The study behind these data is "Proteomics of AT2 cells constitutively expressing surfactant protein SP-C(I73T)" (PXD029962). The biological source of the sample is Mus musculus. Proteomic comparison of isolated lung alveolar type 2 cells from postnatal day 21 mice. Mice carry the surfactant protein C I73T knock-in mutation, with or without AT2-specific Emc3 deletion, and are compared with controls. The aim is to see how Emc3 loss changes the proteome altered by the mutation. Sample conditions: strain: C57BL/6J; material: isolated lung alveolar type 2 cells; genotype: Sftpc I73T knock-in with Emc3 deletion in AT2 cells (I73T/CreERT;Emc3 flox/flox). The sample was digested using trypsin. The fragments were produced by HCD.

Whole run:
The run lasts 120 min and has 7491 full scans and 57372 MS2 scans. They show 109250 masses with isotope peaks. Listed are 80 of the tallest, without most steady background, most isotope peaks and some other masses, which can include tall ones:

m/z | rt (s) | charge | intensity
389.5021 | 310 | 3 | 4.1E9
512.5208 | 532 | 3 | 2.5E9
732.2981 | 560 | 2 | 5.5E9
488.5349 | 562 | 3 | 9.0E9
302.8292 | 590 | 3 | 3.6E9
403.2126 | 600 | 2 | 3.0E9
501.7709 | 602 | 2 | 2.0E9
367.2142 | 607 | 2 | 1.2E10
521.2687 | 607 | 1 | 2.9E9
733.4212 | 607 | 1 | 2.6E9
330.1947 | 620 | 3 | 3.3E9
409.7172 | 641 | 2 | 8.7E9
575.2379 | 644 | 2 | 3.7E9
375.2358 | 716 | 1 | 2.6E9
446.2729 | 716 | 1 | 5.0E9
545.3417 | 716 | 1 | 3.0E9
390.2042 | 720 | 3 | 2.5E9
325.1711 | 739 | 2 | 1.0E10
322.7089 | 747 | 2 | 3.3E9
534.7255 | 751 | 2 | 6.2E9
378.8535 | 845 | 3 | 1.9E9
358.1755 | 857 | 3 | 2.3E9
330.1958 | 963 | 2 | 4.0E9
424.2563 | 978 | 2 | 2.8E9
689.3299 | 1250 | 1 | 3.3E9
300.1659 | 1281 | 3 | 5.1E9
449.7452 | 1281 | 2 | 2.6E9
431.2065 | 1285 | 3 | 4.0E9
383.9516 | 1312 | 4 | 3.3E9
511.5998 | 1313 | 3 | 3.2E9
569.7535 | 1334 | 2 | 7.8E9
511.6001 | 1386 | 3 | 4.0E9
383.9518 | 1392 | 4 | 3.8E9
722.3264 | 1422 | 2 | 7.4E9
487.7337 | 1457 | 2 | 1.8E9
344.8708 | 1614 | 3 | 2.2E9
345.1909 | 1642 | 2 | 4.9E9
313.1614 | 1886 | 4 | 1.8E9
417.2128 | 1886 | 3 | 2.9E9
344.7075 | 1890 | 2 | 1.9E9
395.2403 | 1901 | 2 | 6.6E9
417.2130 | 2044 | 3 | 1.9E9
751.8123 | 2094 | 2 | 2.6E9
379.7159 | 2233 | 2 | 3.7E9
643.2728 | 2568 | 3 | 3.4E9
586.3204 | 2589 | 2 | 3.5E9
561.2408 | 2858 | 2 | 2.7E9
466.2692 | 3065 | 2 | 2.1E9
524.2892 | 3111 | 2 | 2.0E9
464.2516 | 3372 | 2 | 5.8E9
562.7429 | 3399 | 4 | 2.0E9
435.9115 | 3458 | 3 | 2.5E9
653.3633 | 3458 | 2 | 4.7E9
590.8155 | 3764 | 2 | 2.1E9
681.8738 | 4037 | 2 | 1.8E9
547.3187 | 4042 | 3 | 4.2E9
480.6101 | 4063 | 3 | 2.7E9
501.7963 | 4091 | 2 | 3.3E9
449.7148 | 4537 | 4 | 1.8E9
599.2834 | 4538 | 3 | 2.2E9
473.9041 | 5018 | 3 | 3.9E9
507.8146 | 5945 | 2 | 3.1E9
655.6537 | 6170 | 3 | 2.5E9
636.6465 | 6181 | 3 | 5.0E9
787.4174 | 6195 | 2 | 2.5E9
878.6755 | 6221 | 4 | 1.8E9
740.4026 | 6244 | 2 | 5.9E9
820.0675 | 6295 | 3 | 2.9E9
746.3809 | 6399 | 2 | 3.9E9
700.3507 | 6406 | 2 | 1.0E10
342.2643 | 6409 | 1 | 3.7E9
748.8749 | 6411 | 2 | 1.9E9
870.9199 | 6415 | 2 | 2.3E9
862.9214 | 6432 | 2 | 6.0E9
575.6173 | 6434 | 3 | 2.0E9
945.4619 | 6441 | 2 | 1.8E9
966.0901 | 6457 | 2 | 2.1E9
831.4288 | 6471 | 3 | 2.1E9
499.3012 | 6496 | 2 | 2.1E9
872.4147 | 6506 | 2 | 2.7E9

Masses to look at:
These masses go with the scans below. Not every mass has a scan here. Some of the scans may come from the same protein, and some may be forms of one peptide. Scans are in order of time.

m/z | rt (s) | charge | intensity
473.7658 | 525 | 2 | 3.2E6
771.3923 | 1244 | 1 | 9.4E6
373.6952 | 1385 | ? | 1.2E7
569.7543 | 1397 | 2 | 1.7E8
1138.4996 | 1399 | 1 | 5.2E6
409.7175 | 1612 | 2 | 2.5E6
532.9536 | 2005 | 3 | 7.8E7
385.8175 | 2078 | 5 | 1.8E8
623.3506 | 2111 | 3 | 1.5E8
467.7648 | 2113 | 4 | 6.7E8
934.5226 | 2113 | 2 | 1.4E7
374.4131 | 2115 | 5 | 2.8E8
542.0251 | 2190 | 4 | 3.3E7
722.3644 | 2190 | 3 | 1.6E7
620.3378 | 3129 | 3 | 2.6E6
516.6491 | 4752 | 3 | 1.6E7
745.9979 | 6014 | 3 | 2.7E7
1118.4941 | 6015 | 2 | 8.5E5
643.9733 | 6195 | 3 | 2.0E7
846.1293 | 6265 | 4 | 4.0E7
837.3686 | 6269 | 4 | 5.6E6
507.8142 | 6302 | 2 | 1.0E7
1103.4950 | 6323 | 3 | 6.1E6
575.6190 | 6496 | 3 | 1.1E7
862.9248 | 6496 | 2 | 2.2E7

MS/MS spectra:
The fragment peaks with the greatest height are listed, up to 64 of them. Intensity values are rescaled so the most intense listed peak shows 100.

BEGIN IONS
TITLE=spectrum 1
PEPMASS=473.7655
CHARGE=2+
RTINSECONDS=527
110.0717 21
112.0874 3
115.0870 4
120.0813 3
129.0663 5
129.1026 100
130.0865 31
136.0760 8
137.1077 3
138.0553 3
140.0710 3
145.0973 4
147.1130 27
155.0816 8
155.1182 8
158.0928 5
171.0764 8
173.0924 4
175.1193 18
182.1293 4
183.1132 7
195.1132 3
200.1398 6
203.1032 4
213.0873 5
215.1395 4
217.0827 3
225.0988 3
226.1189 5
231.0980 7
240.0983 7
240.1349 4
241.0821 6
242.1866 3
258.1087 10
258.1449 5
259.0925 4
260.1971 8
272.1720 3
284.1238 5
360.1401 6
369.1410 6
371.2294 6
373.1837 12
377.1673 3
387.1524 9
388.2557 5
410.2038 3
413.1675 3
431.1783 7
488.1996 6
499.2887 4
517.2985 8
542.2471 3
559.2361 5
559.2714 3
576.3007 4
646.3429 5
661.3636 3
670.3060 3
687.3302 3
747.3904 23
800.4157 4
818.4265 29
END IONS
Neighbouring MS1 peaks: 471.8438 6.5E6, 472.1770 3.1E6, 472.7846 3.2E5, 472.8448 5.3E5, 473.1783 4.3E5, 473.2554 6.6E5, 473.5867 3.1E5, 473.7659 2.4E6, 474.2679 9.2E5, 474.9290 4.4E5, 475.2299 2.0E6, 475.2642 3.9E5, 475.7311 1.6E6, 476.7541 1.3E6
Rank 1: KATEEQLK
Confidence: firm, 99%
Other candidates: none
Source protein: Albumin (ALB, P02769, Bos taurus), a common contaminant
Fragment assignments:
129.1026	y1-H2O
130.0865	y1-NH3
147.1130	y1
182.1293	b2-H2O
183.1132	b2-NH3
200.1398	b2
242.1866	y2-H2O
260.1971	y2
360.1401	TEE internal
369.1410	EEQ-H2O internal
371.2294	y3-NH3
387.1524	EEQ internal
388.2557	y3
431.1783	ATEE internal
488.1996	TEEQ internal
499.2887	y4-H2O
517.2985	y4
542.2471	b5-NH3
559.2714	b5
646.3429	y5
670.3060	b6-NH3
687.3302	b6
747.3904	y6
800.4157	b7
818.4265	y7

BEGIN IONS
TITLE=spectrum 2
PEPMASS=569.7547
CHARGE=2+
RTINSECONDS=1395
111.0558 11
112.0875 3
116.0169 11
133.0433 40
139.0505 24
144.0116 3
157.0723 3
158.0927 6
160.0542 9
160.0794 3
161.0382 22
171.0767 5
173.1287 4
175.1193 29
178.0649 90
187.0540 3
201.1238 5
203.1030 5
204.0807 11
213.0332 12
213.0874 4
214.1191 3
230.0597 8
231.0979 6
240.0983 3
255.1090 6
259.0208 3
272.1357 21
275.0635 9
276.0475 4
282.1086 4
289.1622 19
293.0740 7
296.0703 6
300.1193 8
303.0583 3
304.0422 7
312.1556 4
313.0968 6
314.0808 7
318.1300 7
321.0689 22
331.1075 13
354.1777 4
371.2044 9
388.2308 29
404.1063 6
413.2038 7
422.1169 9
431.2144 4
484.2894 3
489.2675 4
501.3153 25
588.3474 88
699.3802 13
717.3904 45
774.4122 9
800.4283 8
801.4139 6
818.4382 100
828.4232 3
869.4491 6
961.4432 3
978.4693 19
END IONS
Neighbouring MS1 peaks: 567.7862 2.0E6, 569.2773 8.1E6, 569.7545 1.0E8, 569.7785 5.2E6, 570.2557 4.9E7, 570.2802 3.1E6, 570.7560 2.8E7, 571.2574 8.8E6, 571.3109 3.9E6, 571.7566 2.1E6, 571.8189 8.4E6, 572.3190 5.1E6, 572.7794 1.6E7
Rank 1: C(+57.02)C(+57.02)TESLVNR
Confidence: firm, 99%
Other candidates: none
Source protein: Albumin (ALB, P02769, Bos taurus), a common contaminant
Fragment assignments:
112.0875	imm R-NH3
133.0433	a1
158.0927	y1-NH3
173.1287	SL-CO internal
175.1193	y1
201.1238	SL internal
203.1030	TE-CO internal
213.0874	TE-H2O internal
214.1191	VN internal
231.0979	TE internal
272.1357	y2-NH3
289.1622	y2
293.0740	a2
300.1193	TES-H2O internal
303.0583	b2-H2O
318.1300	TES internal
321.0689	b2
371.2044	y3-NH3
388.2308	y3
404.1063	b3-H2O
422.1169	b3
431.2144	TESL internal
484.2894	y4-NH3
501.3153	y4
588.3474	y5
699.3802	y6-H2O
717.3904	y6
800.4283	y7-H2O
801.4139	y7-NH3
818.4382	y7
961.4432	y8-NH3
978.4693	y8

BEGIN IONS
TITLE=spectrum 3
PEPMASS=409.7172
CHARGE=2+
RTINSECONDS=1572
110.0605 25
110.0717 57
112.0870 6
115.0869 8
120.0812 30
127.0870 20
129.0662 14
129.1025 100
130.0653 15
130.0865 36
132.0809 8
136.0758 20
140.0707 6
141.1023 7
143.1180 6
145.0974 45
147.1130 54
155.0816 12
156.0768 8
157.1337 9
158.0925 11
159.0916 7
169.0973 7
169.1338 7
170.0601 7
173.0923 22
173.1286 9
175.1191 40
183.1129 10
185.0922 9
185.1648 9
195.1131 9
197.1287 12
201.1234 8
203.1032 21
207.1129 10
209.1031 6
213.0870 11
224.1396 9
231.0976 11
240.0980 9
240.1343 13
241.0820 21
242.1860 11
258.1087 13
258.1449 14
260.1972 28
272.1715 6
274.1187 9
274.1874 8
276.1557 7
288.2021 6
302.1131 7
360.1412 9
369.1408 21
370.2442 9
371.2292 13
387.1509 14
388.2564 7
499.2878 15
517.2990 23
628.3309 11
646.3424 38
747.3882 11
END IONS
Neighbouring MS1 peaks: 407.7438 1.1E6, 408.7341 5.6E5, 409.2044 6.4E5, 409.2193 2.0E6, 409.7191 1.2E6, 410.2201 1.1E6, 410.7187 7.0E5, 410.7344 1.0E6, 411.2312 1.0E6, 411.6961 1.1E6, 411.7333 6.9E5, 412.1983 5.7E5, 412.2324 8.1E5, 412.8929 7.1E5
Against scan 1, the neutral mass is about 128.10 Da lighter. Shared peaks include scan 1's y1, y2, y3, y4, y5 and y6.
Rank 1: ATEEQLK
Confidence: firm, 99%
Other candidates: none
Source protein: Albumin (ALB, P02769, Bos taurus) (or a close relative), a common contaminant
Fragment assignments:
129.1025	y1-H2O
130.0865	y1-NH3
145.0974	a2
147.1130	y1
155.0816	b2-H2O
173.0923	b2
242.1860	y2-H2O
260.1972	y2
360.1412	TEE internal
369.1408	EEQ-H2O internal
370.2442	y3-H2O
371.2292	y3-NH3
387.1509	EEQ internal
388.2564	y3
499.2878	y4-H2O
517.2990	y4
628.3309	y5-H2O
646.3424	y5
747.3882	y6

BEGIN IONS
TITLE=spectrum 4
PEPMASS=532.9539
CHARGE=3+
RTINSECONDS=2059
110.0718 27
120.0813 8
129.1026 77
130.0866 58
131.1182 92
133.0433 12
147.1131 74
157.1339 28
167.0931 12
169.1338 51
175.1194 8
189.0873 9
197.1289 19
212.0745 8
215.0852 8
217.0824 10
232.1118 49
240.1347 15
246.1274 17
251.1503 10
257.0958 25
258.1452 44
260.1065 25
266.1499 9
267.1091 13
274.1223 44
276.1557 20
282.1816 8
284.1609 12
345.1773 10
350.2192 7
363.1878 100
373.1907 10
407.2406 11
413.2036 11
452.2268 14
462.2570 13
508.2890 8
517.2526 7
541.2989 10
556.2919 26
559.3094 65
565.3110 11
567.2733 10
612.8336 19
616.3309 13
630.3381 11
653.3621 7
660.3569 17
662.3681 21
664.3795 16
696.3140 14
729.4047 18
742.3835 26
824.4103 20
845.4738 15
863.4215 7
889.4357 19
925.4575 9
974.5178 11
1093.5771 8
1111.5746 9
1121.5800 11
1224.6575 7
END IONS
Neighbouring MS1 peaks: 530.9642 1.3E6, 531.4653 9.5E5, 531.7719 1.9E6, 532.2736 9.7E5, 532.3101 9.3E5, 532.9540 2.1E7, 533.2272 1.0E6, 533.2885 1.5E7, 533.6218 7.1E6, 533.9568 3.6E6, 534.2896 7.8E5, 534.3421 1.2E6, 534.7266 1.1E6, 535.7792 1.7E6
Rank 1: no peptide assigned

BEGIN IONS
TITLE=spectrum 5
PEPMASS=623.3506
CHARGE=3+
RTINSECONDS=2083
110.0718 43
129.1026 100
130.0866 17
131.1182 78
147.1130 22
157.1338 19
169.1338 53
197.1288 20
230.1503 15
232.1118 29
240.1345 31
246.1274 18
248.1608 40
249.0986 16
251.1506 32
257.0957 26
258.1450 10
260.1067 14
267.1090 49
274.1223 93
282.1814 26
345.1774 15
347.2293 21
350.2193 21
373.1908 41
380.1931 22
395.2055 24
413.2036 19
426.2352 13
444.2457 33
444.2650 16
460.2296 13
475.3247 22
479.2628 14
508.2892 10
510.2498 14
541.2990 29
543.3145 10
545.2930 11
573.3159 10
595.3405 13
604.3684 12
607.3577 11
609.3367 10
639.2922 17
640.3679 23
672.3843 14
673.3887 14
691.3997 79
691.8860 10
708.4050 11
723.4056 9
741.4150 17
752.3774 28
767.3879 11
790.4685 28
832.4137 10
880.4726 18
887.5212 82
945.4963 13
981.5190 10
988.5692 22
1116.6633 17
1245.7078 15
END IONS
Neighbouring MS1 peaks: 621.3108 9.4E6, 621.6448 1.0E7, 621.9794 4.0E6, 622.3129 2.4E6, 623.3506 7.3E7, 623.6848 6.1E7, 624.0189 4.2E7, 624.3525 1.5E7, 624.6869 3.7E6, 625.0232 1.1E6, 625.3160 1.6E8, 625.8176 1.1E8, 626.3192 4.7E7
Rank 1: LC(+57.02)VLHEKTPVSEKVTK
Confidence: firm, 99%
Other candidates: none
Source protein: Albumin (ALB, P02769, Bos taurus), a common contaminant
Fragment assignments:
110.0718	imm H
129.1026	y1-H2O
130.0866	y1-NH3
147.1130	y1
169.1338	PV-CO internal
197.1288	PV internal
230.1503	y2-H2O
232.1118	C(+57.02)V-CO internal
240.1345	EK-H2O internal
246.1274	a2
248.1608	y2
249.0986	HE-H2O internal
251.1506	LH internal
258.1450	EK internal
260.1067	C(+57.02)V internal
267.1090	HE internal
274.1223	b2
345.1774	SEK internal
347.2293	y3
350.2193	VLH internal
373.1908	b3
380.1931	LHE internal
395.2055	HEK internal
413.2036	PVSE internal
444.2457	VSEK internal
444.2650	y8^2
475.3247	y4
479.2628	VLHE internal
508.2892	LHEK internal
510.2498	C(+57.02)VLH internal
541.2990	PVSEK internal
604.3684	y5
640.3679	PVSEKV internal
673.3887	y6-H2O
691.3997	y6
691.8860	y12^2
752.3774	b6
790.4685	y7
880.4726	b7
887.5212	y8
981.5190	b8
988.5692	y9
1116.6633	y10
1245.7078	y11

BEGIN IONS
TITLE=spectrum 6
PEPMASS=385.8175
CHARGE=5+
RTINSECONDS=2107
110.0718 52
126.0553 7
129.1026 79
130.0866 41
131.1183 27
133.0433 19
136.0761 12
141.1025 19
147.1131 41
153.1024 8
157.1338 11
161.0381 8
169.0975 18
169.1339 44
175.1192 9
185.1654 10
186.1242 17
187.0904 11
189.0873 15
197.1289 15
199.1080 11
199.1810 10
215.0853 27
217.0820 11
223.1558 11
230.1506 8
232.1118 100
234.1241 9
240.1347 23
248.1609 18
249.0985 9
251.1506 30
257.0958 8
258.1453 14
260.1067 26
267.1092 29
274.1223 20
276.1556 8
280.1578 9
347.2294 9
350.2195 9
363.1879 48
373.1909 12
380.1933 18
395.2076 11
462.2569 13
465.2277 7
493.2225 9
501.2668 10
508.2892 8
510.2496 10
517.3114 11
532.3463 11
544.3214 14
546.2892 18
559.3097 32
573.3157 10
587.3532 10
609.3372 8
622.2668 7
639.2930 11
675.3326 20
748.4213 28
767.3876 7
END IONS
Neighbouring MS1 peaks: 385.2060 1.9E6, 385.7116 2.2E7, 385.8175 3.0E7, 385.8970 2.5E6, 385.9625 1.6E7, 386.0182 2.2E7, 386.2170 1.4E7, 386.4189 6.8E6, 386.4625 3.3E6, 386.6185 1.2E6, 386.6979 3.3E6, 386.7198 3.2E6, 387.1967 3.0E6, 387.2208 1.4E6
Relative to scan 5, this peptide measures about 57.02 Da heavier. The peaks in common include that scan's b2, b3, y1, y2 and y3. Shifted by that mass: that scan's y4 to 532.3463, y6 to 748.4213.
Rank 1: LC(+57.02)VLHEKTPVSEK(+57.02)VTK
Confidence: fair, 75%
Other candidates: none
Source protein: Albumin (ALB, P02769, Bos taurus), a common contaminant, if the peptide is right
Fragment assignments:
110.0718	imm H
129.1026	y1-H2O
130.0866	y1-NH3
133.0433	imm C(cam)
147.1131	y1
230.1506	y2-H2O
248.1609	y2
274.1223	b2
347.2294	y3
350.2195	VLH internal
373.1909	b3
380.1933	LHE internal
395.2076	HEK internal
501.2668	VSEK(+57.02) internal
508.2892	LHEK internal
510.2496	C(+57.02)VLH internal
532.3463	y4
748.4213	y6

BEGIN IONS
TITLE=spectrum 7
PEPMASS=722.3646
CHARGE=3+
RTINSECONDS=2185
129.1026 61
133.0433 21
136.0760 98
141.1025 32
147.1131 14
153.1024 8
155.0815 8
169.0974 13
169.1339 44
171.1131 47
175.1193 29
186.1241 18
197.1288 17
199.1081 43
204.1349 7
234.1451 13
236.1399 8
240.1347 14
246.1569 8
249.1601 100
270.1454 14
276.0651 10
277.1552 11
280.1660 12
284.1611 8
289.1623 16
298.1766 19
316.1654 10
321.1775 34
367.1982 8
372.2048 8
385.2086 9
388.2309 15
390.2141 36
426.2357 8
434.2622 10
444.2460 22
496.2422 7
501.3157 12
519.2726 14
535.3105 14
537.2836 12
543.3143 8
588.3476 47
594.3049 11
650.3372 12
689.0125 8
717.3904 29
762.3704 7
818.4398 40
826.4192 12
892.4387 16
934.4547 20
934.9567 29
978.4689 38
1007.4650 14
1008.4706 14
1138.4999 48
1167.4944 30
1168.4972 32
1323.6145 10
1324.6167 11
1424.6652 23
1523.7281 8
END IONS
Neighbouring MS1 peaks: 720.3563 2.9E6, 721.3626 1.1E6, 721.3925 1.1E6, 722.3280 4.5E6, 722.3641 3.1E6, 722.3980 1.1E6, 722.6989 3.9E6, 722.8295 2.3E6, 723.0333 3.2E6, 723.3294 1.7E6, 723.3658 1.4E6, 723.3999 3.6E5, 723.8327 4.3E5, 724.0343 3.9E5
Relative to scan 2, the neutral mass is about 1026.58 Da heavier. Recurring here: scan 2's y1, y2, y3, y4, y5, y6, y7 and y8.
Rank 1: TPVSEKVTK(+57.02)C(+57.02)C(+57.02)TESLVNR
Confidence: good, 90%
Other candidates: none
Source protein: Albumin (ALB, P02769, Bos taurus), a common contaminant
Fragment assignments:
133.0433	imm C(cam)
171.1131	a2
175.1193	y1
199.1081	b2
280.1660	b3-H2O
284.1611	PVS internal
289.1623	y2
298.1766	b3
367.1982	b4-H2O
385.2086	b4
388.2309	y3
444.2460	VSEK internal
496.2422	b5-H2O
501.3157	y4
588.3476	y5
594.3049	b10^2
717.3904	y6
762.3704	y12^2
818.4398	y7
826.4192	y13^2
934.4547	y15^2
934.9567	y15^2+i
978.4689	y8
1138.4999	y9
1323.6145	y10
1324.6167	y10+i
1424.6652	y11
1523.7281	y12

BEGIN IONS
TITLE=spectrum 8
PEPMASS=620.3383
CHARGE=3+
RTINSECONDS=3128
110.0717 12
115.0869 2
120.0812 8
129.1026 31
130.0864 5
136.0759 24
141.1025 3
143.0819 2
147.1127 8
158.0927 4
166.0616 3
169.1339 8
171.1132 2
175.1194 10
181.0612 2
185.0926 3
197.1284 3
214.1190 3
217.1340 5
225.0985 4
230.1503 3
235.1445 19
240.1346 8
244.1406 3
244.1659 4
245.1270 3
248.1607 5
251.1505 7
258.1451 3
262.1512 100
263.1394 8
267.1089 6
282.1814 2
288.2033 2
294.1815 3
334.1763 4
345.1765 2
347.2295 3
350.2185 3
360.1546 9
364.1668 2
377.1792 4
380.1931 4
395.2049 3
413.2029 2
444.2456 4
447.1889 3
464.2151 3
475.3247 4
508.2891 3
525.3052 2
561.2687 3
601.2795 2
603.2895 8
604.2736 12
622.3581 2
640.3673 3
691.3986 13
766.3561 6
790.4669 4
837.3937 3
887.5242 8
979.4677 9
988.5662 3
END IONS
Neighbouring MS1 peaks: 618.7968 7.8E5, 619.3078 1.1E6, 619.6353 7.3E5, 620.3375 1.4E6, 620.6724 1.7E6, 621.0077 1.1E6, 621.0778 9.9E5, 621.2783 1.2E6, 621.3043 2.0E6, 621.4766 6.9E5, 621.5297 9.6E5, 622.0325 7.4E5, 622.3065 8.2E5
Rank 1: LC(+47.98)VLHEKTPVSEKVTK
Confidence: speculative, 35%
Other candidates: none
Source protein: Albumin (ALB, P02769, Bos taurus), a common contaminant, if the peptide is right
Fragment assignments:
110.0717	imm H
129.1026	y1-H2O
130.0864	y1-NH3
147.1127	y1
230.1503	y2-H2O
248.1607	y2
347.2295	y3
475.3247	y4
691.3986	y6
790.4669	y7
887.5242	y8
988.5662	y9

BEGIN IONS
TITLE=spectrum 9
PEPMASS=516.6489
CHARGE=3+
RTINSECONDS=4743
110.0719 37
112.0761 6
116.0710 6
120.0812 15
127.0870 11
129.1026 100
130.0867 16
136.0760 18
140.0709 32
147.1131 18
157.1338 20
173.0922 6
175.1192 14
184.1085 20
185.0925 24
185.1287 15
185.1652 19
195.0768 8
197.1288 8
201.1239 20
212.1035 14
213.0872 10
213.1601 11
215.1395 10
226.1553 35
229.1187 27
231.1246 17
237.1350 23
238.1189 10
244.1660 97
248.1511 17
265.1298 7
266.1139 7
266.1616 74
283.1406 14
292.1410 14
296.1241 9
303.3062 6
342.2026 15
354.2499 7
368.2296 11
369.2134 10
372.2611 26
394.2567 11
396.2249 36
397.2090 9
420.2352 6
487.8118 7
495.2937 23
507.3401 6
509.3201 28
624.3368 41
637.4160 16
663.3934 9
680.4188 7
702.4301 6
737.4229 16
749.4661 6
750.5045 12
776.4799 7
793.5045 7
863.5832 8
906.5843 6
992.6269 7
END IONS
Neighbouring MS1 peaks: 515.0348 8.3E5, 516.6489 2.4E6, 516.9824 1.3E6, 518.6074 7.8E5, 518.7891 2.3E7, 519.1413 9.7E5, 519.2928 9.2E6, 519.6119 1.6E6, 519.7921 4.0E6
Rank 1: none found

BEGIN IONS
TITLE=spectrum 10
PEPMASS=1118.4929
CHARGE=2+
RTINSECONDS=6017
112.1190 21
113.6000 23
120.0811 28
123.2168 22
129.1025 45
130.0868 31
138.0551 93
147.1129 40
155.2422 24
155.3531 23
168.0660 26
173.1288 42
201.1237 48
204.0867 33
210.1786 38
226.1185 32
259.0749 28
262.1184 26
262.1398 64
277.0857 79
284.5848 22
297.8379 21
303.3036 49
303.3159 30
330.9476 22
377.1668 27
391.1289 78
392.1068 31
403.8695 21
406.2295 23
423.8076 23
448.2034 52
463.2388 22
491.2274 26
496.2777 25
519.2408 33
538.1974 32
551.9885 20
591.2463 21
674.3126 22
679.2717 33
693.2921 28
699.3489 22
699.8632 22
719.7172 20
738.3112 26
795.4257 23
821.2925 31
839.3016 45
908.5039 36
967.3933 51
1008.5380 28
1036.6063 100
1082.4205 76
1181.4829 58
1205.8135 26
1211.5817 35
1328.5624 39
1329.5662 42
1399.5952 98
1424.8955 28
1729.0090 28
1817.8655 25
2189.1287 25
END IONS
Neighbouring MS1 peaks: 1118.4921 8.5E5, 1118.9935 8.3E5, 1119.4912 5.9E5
Rank 1: TVM(+15.99)ENFVAFVDKC(+57.02)C(+57.02)AADDK
Confidence: firm, 99%
Other candidates: none
Source protein: Albumin (ALB, P02769, Bos taurus), a common contaminant
Fragment assignments:
120.0811	imm F
129.1025	y1-H2O
130.0868	y1-NH3
147.1129	y1
173.1288	a2
201.1237	b2
262.1398	y2
377.1668	y3
391.1289	M(+15.99)EN internal
392.1068	C(+57.02)C(+57.02)A internal
448.2034	y4
519.2408	y5
538.1974	M(+15.99)ENF internal
591.2463	b5
674.3126	b6-CH4SO
679.2717	y6
699.3489	b12^2
738.3112	b6
821.2925	y7-H2O
839.3016	y7
967.3933	y8
1082.4205	y9
1181.4829	y10
1328.5624	y11
1329.5662	y11+i
1399.5952	y12

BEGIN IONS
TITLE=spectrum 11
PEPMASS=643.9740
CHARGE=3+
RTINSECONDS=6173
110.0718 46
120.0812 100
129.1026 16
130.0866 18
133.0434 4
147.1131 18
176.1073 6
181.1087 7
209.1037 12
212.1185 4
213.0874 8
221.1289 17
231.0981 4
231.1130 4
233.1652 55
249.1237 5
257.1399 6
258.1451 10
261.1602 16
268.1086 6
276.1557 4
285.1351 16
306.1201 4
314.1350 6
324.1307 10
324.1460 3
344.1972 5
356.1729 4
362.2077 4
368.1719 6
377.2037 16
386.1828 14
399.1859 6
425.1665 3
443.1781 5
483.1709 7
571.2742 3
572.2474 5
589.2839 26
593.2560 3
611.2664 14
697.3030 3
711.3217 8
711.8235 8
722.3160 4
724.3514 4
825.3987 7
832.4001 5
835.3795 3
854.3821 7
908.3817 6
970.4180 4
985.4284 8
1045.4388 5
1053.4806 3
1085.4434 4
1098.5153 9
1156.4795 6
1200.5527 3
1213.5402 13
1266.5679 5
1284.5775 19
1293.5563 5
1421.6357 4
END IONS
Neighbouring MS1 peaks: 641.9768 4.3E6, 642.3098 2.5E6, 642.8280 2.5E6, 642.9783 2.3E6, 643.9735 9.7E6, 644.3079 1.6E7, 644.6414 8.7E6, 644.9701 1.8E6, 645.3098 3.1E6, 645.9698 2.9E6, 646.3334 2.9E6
Rank 1: LFTFHADIC(+57.02)TLPDTEK with a sodium ion in place of a proton (+21.982 Da) (unlocalised)
Confidence: good, 90%
Other candidates: none
Source protein: Albumin (ALB, P02769, Bos taurus), a common contaminant
Fragment assignments:
110.0718	imm H
120.0812	imm F
129.1026	y1-H2O
130.0866	y1-NH3
133.0434	imm C(cam)
147.1131	y1
181.1087	HA-CO internal
209.1037	HA internal
213.0874	TE-H2O internal
221.1289	FT-CO internal
231.0981	TE internal
231.1130	FT-H2O internal
233.1652	a2
249.1237	FT internal
257.1399	FH-CO internal
258.1451	y2-H2O
261.1602	b2
276.1557	y2
285.1351	FH internal
324.1307	HAD internal
344.1972	b3-H2O
356.1729	FHA internal
362.2077	b3
368.1719	TFH-H2O internal
377.2037	y3
386.1828	TFH internal
593.2560	y5-H2O
611.2664	y5
711.3217	y12^2
711.8235	y12^2+i
724.3514	y6
825.3987	y7
832.4001	b7
835.3795	y14^2
985.4284	y8
1098.5153	y9
1213.5402	y10
1266.5679	y11-H2O
1284.5775	y11
1421.6357	y12

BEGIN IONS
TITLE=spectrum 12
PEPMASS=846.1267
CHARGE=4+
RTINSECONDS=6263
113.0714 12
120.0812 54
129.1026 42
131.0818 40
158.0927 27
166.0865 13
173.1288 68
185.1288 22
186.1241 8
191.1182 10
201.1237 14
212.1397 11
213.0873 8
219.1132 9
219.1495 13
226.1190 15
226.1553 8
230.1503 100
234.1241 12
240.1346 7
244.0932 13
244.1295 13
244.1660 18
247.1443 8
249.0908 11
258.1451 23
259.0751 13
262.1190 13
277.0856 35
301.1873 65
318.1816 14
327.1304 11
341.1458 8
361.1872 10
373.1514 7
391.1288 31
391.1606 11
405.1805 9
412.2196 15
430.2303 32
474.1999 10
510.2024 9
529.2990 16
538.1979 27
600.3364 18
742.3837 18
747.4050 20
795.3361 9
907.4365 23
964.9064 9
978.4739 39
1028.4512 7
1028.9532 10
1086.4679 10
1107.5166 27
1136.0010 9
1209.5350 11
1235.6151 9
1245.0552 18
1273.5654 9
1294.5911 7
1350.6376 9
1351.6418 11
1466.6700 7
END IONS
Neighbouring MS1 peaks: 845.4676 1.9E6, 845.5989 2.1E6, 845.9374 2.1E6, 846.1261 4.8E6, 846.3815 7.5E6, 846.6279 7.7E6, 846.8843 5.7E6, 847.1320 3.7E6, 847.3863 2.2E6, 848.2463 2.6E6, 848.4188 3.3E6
Rank 1: (+57.02)-TVM(+15.99)ENFVAFVDKC(+57.02)C(+57.02)AADDKEAC(+57.02)FAVEGPK
Confidence: fair, 70%
Other candidates: none
Source protein: Albumin (ALB, P02769, Bos taurus), a common contaminant, if the peptide is right
Fragment assignments:
120.0812	imm F
129.1026	y1-H2O
131.0818	a1
191.1182	AF-CO internal
219.1132	AF internal
219.1495	FV-CO internal
226.1553	y2-H2O
230.1503	a2
234.1241	NF-CO internal
240.1346	b2-H2O
244.0932	EN internal
244.1295	DK internal
244.1660	y2
247.1443	FV internal
249.0908	M(+15.99)E-CO internal
258.1451	b2
259.0751	M(+15.99)E-H2O internal
262.1190	NF internal
277.0856	M(+15.99)E internal
301.1873	y3
318.1816	FVA internal
361.1872	NFV internal
373.1514	ENF-H2O internal
391.1288	M(+15.99)EN internal
391.1606	ENF internal
405.1805	b3
412.2196	y4-H2O
430.2303	y4
529.2990	y5
538.1979	M(+15.99)ENF internal
600.3364	y6
747.4050	y7
795.3361	b6
907.4365	y8
978.4739	y9
1028.4512	y18^2
1028.9532	y18^2+i
1107.5166	y10
1235.6151	y11
1350.6376	y12
1351.6418	y12+i

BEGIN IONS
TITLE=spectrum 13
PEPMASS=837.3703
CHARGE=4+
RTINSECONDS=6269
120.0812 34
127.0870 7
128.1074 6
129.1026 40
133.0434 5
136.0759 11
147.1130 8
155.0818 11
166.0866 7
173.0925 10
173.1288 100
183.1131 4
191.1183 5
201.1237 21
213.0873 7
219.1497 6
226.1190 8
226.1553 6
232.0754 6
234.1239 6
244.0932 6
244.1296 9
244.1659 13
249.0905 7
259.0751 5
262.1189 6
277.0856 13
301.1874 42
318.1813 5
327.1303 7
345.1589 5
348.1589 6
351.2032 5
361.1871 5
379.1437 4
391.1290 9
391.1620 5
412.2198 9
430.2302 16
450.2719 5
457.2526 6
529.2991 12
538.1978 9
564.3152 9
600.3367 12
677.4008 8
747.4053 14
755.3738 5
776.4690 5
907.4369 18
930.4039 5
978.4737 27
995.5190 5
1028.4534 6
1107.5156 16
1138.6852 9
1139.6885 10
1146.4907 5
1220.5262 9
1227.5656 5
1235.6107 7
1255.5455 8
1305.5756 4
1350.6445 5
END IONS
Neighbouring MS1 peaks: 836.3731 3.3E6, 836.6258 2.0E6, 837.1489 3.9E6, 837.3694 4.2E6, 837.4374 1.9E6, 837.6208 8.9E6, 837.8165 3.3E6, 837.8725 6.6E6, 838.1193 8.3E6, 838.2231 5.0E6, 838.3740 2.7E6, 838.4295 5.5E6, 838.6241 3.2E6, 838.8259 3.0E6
Rank 1: TVM(+15.99)ENFVAFVDKC(+57.02)C(+57.02)AADDKEAC(+57.02)FAVEGPK and a sodium ion in place of a proton (+21.982 Da), position not fixed by the fragments
Confidence: good, 90%
Other candidates: none
Source protein: Albumin (ALB, P02769, Bos taurus), a common contaminant
Fragment assignments:
120.0812	imm F
127.0870	GP-CO internal
129.1026	y1-H2O
133.0434	imm C(cam)
147.1130	y1
155.0818	GP internal
173.1288	a2
183.1131	b2-H2O
201.1237	b2
226.1553	y2-H2O
232.0754	C(+57.02)A internal
234.1239	NF-CO internal
244.0932	EN internal
244.1296	DK internal
244.1659	y2
249.0905	M(+15.99)E-CO internal
259.0751	M(+15.99)E-H2O internal
262.1189	NF internal
277.0856	M(+15.99)E internal
301.1874	y3
318.1813	FVA internal
348.1589	b3
361.1871	NFV internal
379.1437	AC(+57.02)F internal
391.1290	M(+15.99)EN internal
391.1620	ENF internal
412.2198	y4-H2O
430.2302	y4
529.2991	y5
538.1978	M(+15.99)ENF internal
600.3367	y6
747.4053	y7
907.4369	y8
978.4737	y9
1028.4534	y18^2
1107.5156	y10
1146.4907	y20^2
1220.5262	b21^2
1227.5656	b11-CH4SO
1235.6107	y11
1255.5455	y22^2
1350.6445	y12

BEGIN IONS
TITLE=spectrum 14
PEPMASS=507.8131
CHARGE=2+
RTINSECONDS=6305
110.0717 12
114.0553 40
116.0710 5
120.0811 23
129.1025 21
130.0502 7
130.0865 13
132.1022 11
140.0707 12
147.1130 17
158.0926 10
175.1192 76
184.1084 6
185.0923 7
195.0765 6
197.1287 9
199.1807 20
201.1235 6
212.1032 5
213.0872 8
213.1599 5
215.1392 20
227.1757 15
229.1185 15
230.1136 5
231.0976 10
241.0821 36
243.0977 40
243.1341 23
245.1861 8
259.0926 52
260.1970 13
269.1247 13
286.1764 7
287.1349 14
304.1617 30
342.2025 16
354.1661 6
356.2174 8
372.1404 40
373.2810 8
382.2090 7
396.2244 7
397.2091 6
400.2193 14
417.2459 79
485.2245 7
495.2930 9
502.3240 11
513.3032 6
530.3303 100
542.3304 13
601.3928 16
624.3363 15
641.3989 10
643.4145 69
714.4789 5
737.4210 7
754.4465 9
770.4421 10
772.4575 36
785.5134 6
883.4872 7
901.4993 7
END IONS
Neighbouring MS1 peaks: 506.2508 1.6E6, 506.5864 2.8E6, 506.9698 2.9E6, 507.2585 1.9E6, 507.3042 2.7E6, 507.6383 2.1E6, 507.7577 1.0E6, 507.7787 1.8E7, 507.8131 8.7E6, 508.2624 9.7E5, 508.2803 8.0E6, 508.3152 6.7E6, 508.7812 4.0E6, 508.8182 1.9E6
Rank 1: QTALVELLK
Confidence: good, 90%
Other candidates: none
Source protein: Albumin (ALB, P02769, Bos taurus), a common contaminant
Fragment assignments:
129.1025	y1-H2O
130.0865	y1-NH3
147.1130	y1
212.1032	b2-H2O
213.0872	b2-NH3
230.1136	b2
260.1970	y2
373.2810	y3
396.2244	b4-H2O
397.2091	b4-NH3
495.2930	b5-H2O
502.3240	y4
513.3032	b5
601.3928	y5
624.3363	b6-H2O
714.4789	y6
737.4210	b7-H2O
785.5134	y7

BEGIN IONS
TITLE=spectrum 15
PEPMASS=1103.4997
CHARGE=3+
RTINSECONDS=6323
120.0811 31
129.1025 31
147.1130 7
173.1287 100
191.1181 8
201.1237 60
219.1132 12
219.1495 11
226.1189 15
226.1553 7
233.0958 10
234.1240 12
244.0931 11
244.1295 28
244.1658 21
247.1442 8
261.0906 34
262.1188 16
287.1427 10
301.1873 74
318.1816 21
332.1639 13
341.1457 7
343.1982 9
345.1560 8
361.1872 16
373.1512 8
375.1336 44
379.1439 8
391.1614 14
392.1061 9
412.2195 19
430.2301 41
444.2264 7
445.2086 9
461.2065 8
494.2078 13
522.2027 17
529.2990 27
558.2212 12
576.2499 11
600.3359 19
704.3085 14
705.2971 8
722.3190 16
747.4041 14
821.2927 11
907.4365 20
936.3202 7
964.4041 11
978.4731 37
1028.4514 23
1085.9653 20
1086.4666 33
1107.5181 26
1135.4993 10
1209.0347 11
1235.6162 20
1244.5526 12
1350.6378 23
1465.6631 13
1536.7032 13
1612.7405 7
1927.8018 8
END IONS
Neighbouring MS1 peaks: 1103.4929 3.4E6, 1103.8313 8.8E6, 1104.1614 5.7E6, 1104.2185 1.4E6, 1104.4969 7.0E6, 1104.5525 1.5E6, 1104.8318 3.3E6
Relative to scan 13, the neutral mass is about 37.97 Da lighter. The peaks in common include scan 13's y6, y7, y8, y9, y10, y11, y12 and y18^2.
Rank 1: TVMENFVAFVDKC(+57.02)C(+57.02)AADDKEAC(+57.02)FAVEGPK
Confidence: firm, 99%
Other candidates: none
Source protein: Albumin (ALB, P02769, Bos taurus), a common contaminant
Fragment assignments:
120.0811	imm F
129.1025	y1-H2O
147.1130	y1
173.1287	a2
191.1181	AF-CO internal
201.1237	b2
219.1132	AF internal
219.1495	FV-CO internal
226.1553	y2-H2O
233.0958	ME-CO internal
234.1240	NF-CO internal
244.0931	EN internal
244.1295	DK internal
244.1658	y2
247.1442	FV internal
261.0906	ME internal
262.1188	NF internal
301.1873	y3
318.1816	FVA internal
332.1639	b3
343.1982	VDK internal
361.1872	NFV internal
373.1512	ENF-H2O internal
375.1336	MEN internal
379.1439	AC(+57.02)F internal
391.1614	ENF internal
392.1061	C(+57.02)C(+57.02)A internal
412.2195	y4-H2O
430.2301	y4
461.2065	b4
522.2027	MENF internal
529.2990	y5
558.2212	b5-NH3
600.3359	y6
704.3085	b6-H2O
705.2971	b6-NH3
722.3190	b6
747.4041	y7
907.4365	y8
964.4041	y17^2
978.4731	y9
1028.4514	y18^2
1085.9653	y19^2
1086.4666	y19^2+i
1107.5181	y10
1135.4993	y20^2
1209.0347	y21^2
1235.6162	y11
1244.5526	y22^2
1350.6378	y12
1465.6631	y13
1536.7032	y14
1927.8018	y17

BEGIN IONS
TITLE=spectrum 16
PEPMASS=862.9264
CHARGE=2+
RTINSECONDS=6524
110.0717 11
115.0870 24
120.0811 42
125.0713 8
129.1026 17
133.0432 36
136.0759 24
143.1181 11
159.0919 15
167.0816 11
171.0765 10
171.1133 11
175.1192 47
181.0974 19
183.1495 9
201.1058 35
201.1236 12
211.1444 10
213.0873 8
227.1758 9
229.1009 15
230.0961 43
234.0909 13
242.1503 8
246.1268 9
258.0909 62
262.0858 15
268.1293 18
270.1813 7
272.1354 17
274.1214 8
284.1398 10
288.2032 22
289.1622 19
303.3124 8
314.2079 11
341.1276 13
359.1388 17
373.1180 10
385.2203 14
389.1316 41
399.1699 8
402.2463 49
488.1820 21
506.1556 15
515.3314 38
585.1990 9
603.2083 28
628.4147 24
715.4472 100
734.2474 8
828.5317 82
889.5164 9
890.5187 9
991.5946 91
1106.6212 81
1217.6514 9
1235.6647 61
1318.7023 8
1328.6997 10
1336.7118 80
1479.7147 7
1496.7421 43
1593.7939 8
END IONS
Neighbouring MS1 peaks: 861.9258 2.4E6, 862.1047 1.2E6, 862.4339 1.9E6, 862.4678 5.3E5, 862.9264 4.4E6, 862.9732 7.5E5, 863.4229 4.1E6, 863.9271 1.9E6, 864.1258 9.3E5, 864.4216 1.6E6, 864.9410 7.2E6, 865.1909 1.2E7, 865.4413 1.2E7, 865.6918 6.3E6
Rank 1: MPC(+57.02)TEDYLSLILNR
Confidence: firm, 99%
Other candidates: none
Source protein: Albumin (ALB, P02769, Bos taurus), a common contaminant
Fragment assignments:
133.0432	imm C(cam)
136.0759	imm Y
175.1192	y1
201.1058	a2
201.1236	LS internal
227.1758	LI internal
229.1009	b2
230.0961	PC(+57.02)-CO internal
234.0909	C(+57.02)T-CO internal
258.0909	PC(+57.02) internal
262.0858	C(+57.02)T internal
272.1354	y2-NH3
289.1622	y2
314.2079	LSL internal
341.1276	PC(+57.02)T-H2O internal
359.1388	PC(+57.02)T internal
385.2203	y3-NH3
389.1316	b3
402.2463	y3
488.1820	PC(+57.02)TE internal
506.1556	C(+57.02)TED internal
515.3314	y4
603.2083	PC(+57.02)TED internal
628.4147	y5
715.4472	y6
734.2474	b6
828.5317	y7
991.5946	y8
1106.6212	y9
1217.6514	y10-H2O
1235.6647	y10
1318.7023	y11-H2O
1336.7118	y11
1479.7147	y12-NH3
1496.7421	y12
1593.7939	y13

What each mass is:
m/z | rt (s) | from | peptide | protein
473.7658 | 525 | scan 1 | KATEEQLK | ALB of Bos taurus, a contaminant
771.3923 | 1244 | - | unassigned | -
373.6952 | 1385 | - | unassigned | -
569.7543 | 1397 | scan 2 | C(+57.02)C(+57.02)TESLVNR | ALB of Bos taurus, a contaminant
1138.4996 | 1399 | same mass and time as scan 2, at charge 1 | C(+57.02)C(+57.02)TESLVNR | ALB of Bos taurus, a contaminant
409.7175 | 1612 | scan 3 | ATEEQLK | ALB of Bos taurus (or a close relative), a contaminant
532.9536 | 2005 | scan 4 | unassigned | -
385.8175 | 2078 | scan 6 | LC(+57.02)VLHEKTPVSEK(+57.02)VTK (uncertain) | ALB of Bos taurus, a contaminant, if the peptide is right
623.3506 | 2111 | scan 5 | LC(+57.02)VLHEKTPVSEKVTK | ALB of Bos taurus, a contaminant
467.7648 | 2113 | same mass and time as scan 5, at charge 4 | LC(+57.02)VLHEKTPVSEKVTK | ALB of Bos taurus, a contaminant
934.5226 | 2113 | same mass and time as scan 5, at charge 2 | LC(+57.02)VLHEKTPVSEKVTK | ALB of Bos taurus, a contaminant
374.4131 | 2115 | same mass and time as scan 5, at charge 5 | LC(+57.02)VLHEKTPVSEKVTK | ALB of Bos taurus, a contaminant
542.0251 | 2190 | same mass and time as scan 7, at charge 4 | TPVSEKVTK(+57.02)C(+57.02)C(+57.02)TESLVNR | ALB of Bos taurus, a contaminant
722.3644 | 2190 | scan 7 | TPVSEKVTK(+57.02)C(+57.02)C(+57.02)TESLVNR | ALB of Bos taurus, a contaminant
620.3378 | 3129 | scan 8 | LC(+47.98)VLHEKTPVSEKVTK (only a guess) | ALB of Bos taurus, a contaminant, if the peptide is right
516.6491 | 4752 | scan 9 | unassigned | -
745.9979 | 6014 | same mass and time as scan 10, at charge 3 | TVM(+15.99)ENFVAFVDKC(+57.02)C(+57.02)AADDK | ALB of Bos taurus, a contaminant
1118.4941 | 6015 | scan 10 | TVM(+15.99)ENFVAFVDKC(+57.02)C(+57.02)AADDK | ALB of Bos taurus, a contaminant
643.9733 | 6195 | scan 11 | LFTFHADIC(+57.02)TLPDTEK with a sodium ion in place of a proton (+21.982 Da); the site is not settled | ALB of Bos taurus, a contaminant
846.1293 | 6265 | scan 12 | (+57.02)-TVM(+15.99)ENFVAFVDKC(+57.02)C(+57.02)AADDKEAC(+57.02)FAVEGPK (uncertain) | ALB of Bos taurus, a contaminant, if the peptide is right
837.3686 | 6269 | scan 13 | TVM(+15.99)ENFVAFVDKC(+57.02)C(+57.02)AADDKEAC(+57.02)FAVEGPK with a sodium ion in place of a proton (+21.982 Da); the site is not settled | ALB of Bos taurus, a contaminant
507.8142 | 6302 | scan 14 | QTALVELLK | ALB of Bos taurus, a contaminant
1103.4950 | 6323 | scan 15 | TVMENFVAFVDKC(+57.02)C(+57.02)AADDKEAC(+57.02)FAVEGPK | ALB of Bos taurus, a contaminant
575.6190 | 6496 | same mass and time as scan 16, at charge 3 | MPC(+57.02)TEDYLSLILNR | ALB of Bos taurus, a contaminant
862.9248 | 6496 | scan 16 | MPC(+57.02)TEDYLSLILNR | ALB of Bos taurus, a contaminant

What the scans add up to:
- Scans 1, 2, 3, 5, 7, 10, 11, 13, 14, 15 and 16: 10 peptides of Albumin (ALB, P02769, Bos taurus), a common contaminant. These scans cover residues 469-507, 529-544, 549-557 and 561-597 of its 607 residues. 1 of the peptides could also come from a close relative. Scans 6, 8 and 12 may belong here too.